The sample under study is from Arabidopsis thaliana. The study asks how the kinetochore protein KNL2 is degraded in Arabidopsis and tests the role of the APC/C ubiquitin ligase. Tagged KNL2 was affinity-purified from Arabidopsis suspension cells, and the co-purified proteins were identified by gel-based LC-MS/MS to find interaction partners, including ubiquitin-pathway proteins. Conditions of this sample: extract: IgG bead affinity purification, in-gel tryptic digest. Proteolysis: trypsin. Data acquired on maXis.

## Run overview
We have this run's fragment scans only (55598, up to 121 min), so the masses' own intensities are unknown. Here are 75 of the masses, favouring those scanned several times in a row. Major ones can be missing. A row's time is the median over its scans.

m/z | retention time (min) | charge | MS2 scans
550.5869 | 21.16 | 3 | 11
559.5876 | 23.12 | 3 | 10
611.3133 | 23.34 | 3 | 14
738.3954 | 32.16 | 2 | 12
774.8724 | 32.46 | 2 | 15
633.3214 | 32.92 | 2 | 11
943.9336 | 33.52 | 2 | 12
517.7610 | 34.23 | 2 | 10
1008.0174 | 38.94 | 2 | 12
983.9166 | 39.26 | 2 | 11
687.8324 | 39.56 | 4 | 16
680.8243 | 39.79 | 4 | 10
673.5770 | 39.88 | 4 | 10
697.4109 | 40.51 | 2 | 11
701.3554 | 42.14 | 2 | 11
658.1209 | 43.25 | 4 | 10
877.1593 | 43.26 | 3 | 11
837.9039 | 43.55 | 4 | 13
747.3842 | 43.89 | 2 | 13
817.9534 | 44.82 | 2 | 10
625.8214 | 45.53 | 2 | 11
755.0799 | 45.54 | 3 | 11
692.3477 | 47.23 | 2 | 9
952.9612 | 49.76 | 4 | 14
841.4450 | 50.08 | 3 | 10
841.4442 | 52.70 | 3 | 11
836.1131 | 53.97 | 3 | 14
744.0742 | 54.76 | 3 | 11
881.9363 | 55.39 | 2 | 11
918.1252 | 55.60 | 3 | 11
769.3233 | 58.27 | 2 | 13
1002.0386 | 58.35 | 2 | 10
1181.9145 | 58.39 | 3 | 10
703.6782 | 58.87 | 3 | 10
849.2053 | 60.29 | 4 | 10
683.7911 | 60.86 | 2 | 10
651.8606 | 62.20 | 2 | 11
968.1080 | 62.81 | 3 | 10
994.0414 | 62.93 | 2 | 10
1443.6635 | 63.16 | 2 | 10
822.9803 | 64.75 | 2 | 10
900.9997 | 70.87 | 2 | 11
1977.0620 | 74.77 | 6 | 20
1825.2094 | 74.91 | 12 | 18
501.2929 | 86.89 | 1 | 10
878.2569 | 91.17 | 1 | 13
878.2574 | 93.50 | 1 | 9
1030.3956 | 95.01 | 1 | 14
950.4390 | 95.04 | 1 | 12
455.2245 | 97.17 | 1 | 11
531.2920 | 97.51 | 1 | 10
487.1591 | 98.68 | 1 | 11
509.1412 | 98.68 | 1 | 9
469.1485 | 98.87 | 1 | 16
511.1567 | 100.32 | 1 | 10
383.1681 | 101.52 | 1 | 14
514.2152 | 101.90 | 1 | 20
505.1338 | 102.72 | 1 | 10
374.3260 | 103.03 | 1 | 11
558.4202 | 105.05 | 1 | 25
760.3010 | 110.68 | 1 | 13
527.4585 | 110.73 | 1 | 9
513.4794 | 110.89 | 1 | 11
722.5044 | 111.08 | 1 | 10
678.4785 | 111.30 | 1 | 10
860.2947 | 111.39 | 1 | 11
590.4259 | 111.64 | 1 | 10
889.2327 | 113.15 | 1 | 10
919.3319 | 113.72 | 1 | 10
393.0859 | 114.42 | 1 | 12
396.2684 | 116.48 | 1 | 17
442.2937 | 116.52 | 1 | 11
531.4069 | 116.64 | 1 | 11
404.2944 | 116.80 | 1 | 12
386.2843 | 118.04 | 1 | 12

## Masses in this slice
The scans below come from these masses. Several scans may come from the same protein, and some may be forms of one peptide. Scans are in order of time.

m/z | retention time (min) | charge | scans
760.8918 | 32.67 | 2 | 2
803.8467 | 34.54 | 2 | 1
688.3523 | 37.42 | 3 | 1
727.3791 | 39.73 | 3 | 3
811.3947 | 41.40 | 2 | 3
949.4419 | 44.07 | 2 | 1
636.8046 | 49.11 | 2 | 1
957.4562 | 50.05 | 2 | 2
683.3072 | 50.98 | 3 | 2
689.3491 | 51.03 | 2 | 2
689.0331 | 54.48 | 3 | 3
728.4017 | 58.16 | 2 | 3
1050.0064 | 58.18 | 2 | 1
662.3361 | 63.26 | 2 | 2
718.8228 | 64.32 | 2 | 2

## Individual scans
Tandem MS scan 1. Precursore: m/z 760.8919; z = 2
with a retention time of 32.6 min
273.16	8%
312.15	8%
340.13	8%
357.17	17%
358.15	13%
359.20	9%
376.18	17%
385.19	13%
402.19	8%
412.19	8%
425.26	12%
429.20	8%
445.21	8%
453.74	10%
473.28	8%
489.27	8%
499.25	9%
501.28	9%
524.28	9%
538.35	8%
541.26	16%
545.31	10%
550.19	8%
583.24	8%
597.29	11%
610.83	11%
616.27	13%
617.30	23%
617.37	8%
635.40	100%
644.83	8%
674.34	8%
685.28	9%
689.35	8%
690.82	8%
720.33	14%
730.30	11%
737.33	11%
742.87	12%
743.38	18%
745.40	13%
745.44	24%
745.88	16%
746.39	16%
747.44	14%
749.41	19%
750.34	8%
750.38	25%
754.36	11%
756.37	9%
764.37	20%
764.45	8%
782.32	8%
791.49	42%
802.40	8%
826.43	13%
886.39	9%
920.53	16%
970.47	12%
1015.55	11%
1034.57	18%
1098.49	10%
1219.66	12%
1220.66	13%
Assignments:
y3 +HLR: 425.26
y4 +L: 538.35
y5 +P: 635.40
y7 +GV: 791.49
y8 +E: 920.53
y9 +N: 1034.57
y11 +GQ: 1219.66
b7: 730.30
b9 +GV: 886.39
b12++ +PLH: 617.30
b6-H2O: 583.24
y11 isotope: 1220.66
Peptide call: DSVGQNEGVPLHLR
ID confidence: 0.99
Lower-ranked matches: none found

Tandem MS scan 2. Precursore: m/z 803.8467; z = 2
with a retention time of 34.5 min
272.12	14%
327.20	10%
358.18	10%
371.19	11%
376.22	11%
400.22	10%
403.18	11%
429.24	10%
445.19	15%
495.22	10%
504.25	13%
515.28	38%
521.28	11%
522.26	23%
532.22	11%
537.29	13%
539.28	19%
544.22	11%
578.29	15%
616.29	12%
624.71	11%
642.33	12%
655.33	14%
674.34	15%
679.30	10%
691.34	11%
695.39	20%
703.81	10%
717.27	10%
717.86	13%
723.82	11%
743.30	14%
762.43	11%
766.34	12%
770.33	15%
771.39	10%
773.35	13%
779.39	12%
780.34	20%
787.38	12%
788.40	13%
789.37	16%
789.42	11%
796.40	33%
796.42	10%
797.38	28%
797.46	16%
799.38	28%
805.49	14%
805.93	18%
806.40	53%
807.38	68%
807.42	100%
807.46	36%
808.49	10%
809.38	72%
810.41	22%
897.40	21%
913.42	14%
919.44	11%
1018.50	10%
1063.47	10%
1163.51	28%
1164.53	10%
Assignments: nothing assigned
Peptide call: none found

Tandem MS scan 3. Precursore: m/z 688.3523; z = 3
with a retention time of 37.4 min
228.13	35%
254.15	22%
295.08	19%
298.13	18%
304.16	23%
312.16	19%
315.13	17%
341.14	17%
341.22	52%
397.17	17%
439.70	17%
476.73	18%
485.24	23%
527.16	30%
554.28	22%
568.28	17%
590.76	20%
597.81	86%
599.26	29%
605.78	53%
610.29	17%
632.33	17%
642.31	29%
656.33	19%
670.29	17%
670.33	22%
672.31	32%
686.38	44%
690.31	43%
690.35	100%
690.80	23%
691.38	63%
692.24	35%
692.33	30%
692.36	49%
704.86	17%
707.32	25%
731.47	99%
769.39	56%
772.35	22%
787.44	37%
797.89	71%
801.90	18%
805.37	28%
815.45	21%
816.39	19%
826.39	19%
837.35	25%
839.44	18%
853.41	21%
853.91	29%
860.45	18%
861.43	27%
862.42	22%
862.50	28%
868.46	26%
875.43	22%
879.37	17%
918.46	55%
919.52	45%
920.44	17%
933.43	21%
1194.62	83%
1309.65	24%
Assignments:
y5: 632.33
y6 +H: 769.39
y7 +V: 868.46
y10 +PTQ: 1194.62
y10++: 597.81
y11 +D: 1309.65
y12++ +V: 704.86
y14++ +GE: 797.89
y16++ +IQ: 918.46
b2 +NI: 228.13
b3 +I: 341.22
y15-NH3++: 853.41
int(VDP): 312.16
int(QGE): 315.13
int(PTQVHE): 692.33
y15-NH3++ isotope: 853.91
Peptide call: NIIQGEVDPTQVHESLQR
ID confidence: 0.99
Lower-ranked matches: none found

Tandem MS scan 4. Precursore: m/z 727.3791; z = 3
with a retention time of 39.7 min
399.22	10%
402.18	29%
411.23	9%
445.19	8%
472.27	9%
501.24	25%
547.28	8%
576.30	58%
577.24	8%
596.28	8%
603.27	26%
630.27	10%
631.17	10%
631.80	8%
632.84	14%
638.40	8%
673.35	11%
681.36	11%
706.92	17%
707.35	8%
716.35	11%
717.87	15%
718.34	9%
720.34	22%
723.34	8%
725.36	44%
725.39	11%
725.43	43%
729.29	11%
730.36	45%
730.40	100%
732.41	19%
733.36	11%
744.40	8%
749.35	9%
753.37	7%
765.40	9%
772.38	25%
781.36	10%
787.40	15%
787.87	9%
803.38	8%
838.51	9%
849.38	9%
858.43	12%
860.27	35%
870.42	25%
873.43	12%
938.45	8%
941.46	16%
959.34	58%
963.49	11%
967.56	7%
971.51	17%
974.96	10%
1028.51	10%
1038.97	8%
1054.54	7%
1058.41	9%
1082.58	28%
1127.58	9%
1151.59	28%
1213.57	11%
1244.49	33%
Assignments:
y7: 772.38
y8 +T: 873.43
y9++ +Q: 501.24
y11 +DP: 1213.57
b6: 638.40
b7 +S: 725.43
b8 +I: 838.51
b9 +E: 967.56
b10 +D: 1082.58
b14-H2O++: 744.40
Peptide call: ARPSLISIEDPQTPENDIGK
ID confidence: 0.90
Lower-ranked matches: none found

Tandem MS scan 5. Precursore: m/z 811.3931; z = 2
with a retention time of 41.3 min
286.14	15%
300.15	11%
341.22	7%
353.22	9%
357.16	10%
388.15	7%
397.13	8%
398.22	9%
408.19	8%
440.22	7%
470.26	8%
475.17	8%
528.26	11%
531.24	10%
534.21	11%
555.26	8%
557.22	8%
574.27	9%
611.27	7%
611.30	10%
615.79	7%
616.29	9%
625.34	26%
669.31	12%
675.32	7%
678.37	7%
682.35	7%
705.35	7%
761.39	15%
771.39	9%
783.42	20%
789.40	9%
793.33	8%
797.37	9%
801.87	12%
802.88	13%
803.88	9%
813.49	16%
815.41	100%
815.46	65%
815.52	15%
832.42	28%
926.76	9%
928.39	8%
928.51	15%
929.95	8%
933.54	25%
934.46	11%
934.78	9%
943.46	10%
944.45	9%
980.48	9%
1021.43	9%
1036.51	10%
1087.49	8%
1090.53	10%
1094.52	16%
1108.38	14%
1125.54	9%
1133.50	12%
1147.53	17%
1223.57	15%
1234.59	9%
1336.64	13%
Assignments:
y7: 761.39
y8 +A: 832.42
y10 +DF: 1094.52
y11 +E: 1223.57
y12 +L: 1336.64
b3 +DGI: 286.14
b5 +LE: 528.26
b11: 1147.53
y8-NH3: 815.41
b9-H2O: 944.45
parent-NH3++: 802.88
Peptide call: DGILEDFATQGGDRK
ID confidence: 0.90
Lower-ranked matches: none found

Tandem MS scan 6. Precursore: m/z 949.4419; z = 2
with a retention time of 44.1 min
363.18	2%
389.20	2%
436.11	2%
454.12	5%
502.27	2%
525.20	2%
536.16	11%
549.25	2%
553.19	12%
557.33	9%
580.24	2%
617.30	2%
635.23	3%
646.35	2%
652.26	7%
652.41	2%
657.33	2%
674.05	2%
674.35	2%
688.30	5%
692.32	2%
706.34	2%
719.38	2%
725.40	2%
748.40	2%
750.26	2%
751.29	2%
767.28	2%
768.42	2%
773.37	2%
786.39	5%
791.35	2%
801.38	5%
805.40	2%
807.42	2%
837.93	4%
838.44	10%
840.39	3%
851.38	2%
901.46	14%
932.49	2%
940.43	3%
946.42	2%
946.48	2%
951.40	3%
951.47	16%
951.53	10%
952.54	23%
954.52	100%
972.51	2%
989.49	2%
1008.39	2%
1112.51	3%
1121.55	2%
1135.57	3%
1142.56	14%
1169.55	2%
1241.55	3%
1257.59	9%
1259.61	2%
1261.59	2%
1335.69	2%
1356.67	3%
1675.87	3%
Assignments:
y3 +SEK: 363.18
y5 +AD: 549.25
y10: 1112.51
y11 +E: 1241.55
y15++: 840.39
b6: 657.33
b7 +E: 786.39
b5-H2O: 502.27
parent-H2O++: 940.43
Peptide call: AFTSLHELESAYADSEK
ID confidence: 0.90
Lower-ranked matches: none found

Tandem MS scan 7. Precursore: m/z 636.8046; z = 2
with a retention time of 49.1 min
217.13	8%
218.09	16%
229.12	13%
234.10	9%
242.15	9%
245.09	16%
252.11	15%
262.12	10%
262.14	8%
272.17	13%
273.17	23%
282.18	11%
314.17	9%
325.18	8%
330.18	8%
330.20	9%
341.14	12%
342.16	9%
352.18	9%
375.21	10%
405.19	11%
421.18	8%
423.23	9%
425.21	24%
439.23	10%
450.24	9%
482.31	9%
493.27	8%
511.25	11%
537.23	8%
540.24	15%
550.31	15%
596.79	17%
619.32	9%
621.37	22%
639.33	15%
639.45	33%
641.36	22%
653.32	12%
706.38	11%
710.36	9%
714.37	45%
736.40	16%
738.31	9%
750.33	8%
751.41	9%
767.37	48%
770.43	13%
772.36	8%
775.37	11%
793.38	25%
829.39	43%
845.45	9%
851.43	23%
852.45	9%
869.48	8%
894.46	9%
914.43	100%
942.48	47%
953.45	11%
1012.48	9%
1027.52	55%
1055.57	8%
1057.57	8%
Assignments:
y3 +YSR: 425.21
y4 +D: 540.24
y5 +I: 653.32
y6 +N: 767.37
y7 +F: 914.43
y8 +L: 1027.52
a2: 218.09
Peptide call: NMLFNIDYSR
ID confidence: 0.99
Lower-ranked matches: none found

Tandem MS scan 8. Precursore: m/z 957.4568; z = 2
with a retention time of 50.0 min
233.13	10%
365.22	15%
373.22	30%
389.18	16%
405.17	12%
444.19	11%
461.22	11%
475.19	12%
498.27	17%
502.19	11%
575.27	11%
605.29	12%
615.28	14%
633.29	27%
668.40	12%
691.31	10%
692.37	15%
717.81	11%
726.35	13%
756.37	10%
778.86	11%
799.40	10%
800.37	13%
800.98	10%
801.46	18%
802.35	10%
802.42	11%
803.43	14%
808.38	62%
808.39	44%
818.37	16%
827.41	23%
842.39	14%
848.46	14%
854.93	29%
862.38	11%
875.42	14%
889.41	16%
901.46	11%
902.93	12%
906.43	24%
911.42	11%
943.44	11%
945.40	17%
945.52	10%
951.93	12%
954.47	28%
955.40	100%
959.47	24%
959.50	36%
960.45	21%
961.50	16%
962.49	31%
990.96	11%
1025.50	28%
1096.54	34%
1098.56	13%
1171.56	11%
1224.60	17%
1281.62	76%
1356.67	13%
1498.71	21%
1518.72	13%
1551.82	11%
Assignments: nothing assigned
Peptide call: no peptide assigned

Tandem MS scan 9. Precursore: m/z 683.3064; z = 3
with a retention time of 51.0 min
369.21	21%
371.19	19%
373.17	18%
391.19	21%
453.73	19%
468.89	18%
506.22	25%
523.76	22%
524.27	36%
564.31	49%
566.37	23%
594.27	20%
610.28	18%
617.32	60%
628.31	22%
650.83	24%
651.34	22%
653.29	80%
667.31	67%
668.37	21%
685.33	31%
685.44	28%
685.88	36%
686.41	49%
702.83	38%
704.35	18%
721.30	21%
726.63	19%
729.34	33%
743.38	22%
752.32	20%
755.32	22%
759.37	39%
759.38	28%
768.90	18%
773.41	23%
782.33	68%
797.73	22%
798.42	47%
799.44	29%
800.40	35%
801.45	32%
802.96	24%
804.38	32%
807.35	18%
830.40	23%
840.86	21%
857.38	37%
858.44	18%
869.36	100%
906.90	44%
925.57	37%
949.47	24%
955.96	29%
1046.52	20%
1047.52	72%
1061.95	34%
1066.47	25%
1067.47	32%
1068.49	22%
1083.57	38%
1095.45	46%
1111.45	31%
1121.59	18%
Assignments:
y3 +ESR: 391.19
y4 +D: 506.22
y5 +F: 653.29
y6 +E: 782.33
y7 +S: 869.36
b5: 651.34
b9: 1066.47
b6-H2O: 704.35
b9 isotope: 1067.47
Peptide call: KFPMFADNDLSEFDESR
ID confidence: 0.90
Lower-ranked matches: none found

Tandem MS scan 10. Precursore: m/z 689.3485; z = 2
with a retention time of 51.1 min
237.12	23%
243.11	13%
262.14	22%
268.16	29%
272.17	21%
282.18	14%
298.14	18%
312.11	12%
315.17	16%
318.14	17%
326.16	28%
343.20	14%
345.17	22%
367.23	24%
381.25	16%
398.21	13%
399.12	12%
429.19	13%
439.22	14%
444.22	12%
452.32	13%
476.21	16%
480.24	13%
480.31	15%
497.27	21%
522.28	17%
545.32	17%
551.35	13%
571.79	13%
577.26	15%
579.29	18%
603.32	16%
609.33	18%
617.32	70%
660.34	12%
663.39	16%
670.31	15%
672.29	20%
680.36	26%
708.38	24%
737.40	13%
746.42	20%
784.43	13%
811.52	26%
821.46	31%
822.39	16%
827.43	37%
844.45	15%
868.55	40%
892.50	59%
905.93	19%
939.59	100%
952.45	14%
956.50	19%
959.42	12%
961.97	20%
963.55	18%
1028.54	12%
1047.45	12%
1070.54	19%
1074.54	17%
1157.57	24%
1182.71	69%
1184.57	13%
Assignments:
y4: 545.32
y5 +Y: 708.38
y6 +I: 821.46
y7 +A: 892.50
y8 +A: 963.55
b8: 670.31
Peptide call: GGDANAAIYWLAR
ID confidence: 0.90
Lower-ranked matches: none found

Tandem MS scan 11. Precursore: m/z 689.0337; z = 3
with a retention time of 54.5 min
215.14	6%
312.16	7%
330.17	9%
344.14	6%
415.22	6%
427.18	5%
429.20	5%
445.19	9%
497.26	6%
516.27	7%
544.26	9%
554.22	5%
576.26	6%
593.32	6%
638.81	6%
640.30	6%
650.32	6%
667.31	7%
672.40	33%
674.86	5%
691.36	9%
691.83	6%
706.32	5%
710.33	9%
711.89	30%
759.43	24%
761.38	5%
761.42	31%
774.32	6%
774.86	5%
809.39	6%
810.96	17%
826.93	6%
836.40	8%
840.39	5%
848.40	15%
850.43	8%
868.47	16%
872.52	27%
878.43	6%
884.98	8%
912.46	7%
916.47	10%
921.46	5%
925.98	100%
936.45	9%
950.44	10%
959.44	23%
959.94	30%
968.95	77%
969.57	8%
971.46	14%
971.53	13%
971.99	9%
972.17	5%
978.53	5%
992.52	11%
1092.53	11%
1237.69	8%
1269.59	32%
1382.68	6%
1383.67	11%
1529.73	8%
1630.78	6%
Assignments:
y6: 672.40
y7 +S: 759.43
y8 +L: 872.52
y11 +DHL: 1237.69
y13++ +GQ: 711.89
y14++ +V: 761.42
y15++ +V: 810.96
y16++ +D: 868.47
y17++ +D: 925.98
b2 +TL: 215.14
b3 +D: 330.17
b4 +D: 445.19
b5 +V: 544.26
y12-NH3++: 674.86
b3-H2O: 312.16
b4-H2O: 427.18
a5: 516.27
Peptide call: TLDDVVGQDHLLSPSSLLR
ID confidence: 0.99
Lower-ranked matches: none found

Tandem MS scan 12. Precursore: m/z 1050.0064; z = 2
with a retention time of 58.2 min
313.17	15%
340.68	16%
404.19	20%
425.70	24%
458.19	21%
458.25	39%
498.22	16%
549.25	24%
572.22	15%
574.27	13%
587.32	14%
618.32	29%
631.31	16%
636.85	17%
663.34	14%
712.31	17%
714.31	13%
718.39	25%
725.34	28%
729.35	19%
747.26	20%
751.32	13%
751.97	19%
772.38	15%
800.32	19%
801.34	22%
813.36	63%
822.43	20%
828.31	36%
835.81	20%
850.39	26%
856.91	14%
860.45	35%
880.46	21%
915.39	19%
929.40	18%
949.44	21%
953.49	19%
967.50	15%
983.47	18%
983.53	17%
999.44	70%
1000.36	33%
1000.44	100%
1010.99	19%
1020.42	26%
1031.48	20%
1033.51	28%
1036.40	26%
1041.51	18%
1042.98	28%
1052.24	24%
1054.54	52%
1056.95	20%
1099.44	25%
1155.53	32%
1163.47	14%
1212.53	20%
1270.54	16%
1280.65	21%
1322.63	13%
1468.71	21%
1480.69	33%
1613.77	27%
Assignments:
y3 +NDR: 404.19
y5 +TL: 618.32
y7 +LE: 860.45
y11: 1280.65
y13 +GM: 1468.71
b8: 631.31
y6-H2O: 729.35
Peptide call: SIAGGTGSGMGSYLLETLNDR
ID confidence: 0.75
Lower-ranked matches: none found

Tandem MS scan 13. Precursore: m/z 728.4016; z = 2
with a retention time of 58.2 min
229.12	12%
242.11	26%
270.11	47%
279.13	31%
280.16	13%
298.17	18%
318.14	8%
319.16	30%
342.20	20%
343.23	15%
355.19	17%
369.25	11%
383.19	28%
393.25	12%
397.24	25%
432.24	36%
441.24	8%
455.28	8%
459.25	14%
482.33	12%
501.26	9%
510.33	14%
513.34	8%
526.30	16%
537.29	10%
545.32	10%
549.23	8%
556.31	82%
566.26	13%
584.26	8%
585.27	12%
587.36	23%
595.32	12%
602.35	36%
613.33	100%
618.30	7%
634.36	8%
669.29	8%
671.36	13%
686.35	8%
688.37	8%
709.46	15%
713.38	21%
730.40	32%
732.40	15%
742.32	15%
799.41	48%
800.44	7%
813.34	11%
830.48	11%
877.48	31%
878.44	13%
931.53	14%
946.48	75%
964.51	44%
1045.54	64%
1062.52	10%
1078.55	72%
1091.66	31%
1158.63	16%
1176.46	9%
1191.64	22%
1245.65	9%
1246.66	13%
Assignments:
y5: 459.25
y6 +P: 556.31
y7 +G: 613.33
y8 +W: 799.41
y9 +F: 946.48
y10 +V: 1045.54
y11 +I: 1158.63
y12 +S: 1245.65
b3 +LPS: 298.17
b5 +IV: 510.33
y5-H2O: 441.24
y7-H2O: 595.32
b3-H2O: 280.16
b4-H2O: 393.25
a5: 482.33
int(PSIV): 397.24
y12 isotope: 1246.66
Peptide call: LPSIVFWGPPGTGK
ID confidence: 0.99
Lower-ranked matches: none found

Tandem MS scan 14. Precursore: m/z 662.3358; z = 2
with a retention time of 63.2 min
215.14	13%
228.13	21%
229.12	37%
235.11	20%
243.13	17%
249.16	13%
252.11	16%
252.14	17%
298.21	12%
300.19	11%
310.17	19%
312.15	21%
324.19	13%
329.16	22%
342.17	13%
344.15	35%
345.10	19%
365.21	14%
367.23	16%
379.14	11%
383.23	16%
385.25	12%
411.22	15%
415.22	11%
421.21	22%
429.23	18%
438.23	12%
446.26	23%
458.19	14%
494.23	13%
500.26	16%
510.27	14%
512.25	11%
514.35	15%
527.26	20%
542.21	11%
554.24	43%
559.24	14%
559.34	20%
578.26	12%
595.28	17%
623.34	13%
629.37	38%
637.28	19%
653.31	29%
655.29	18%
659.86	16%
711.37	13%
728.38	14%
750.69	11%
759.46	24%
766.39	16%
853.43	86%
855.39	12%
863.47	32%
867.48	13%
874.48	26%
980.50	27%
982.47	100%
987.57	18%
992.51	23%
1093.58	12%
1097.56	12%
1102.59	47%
Assignments:
y2 +YK: 310.17
y4 +DE: 554.24
y5 +V: 653.31
y6 +L: 766.39
y7 +S: 853.43
y8 +E: 982.47
b2 +DI: 229.12
y3-H2O: 421.21
b3-H2O: 324.19
int(SLV): 300.19
int(VDE): 344.15
int(SLVD): 415.22
int(ESLV): 429.23
Peptide call: DIIESLVDEYK
ID confidence: 0.99
Lower-ranked matches: none found

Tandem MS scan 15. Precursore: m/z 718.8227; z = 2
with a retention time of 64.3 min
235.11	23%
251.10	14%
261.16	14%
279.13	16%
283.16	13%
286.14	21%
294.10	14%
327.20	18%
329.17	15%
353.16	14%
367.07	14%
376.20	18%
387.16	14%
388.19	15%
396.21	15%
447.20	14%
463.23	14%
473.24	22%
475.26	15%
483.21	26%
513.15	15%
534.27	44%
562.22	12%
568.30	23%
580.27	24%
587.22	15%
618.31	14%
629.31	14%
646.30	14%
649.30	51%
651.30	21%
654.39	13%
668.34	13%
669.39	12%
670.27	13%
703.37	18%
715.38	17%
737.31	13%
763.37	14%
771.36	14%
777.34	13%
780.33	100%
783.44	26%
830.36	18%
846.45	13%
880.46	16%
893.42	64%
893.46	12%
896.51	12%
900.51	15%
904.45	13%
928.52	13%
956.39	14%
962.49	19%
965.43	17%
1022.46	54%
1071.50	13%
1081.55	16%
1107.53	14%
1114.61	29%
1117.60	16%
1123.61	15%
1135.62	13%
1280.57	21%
Assignments:
y4: 534.27
y5 +D: 649.30
y6 +M: 780.33
y7 +I: 893.42
y8 +E: 1022.46
b3 +GVE: 286.14
Peptide call: GVEEEIMDMIDR
ID confidence: 0.99
Lower-ranked matches: none found

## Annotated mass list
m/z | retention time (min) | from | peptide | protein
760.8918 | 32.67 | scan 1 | DSVGQNEGVPLHLR | AAA-type ATPase family protein (O48696)
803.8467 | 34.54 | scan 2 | no label | -
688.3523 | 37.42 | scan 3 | NIIQGEVDPTQVHESLQR | TUBG2 (or a close relative)
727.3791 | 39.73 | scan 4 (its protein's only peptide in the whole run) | ARPSLISIEDPQTPENDIGK | polynucleotide adenylyltransferase (Q9FHZ9) (rests on one peptide)
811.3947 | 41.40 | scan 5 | DGILEDFATQGGDRK | TUBG2 (or a close relative)
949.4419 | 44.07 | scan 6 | AFTSLHELESAYADSEK | At1g26460
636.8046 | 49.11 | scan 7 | NMLFNIDYSR | At1g26460
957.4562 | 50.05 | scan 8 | no label | -
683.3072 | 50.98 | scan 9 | KFPMFADNDLSEFDESR | TUBG2 (or a close relative)
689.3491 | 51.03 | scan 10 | GGDANAAIYWLAR | AAA-type ATPase family protein (O48696)
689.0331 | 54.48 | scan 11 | TLDDVVGQDHLLSPSSLLR | AAA-type ATPase family protein (O48696)
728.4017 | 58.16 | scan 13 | LPSIVFWGPPGTGK | AAA-type ATPase family protein (O48696)
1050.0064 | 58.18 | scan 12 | SIAGGTGSGMGSYLLETLNDR (uncertain) | TUBG2 (or a close relative), if the peptide is right
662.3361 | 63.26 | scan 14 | DIIESLVDEYK | TUBG2 (or a close relative)
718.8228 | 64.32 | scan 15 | GVEEEIMDMIDR | TUBG2 (or a close relative)

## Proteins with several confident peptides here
- Scans 1, 10, 11 and 13: 4 peptides of AAA-type ATPase family protein (At1g24290, O48696). These scans cover residues 111-129, 137-150, 359-371 and 453-466 of its 525 residues.
- Scans 3, 5, 9, 14 and 15: 5 peptides of Tubulin gamma-2 chain (TUBG2, P38558). These scans cover residues 34-48, 113-124, 324-341 and 412-439 of its 474 residues. Each could also come from a close relative. Scan 12 may belong here too.
- Scans 6 and 7: 2 peptides of Pentatricopeptide repeat-containing protein At1g26460, mitochondrial (At1g26460, Q9FZD1). These scans cover residues 405-421 and 615-624 of its 630 residues.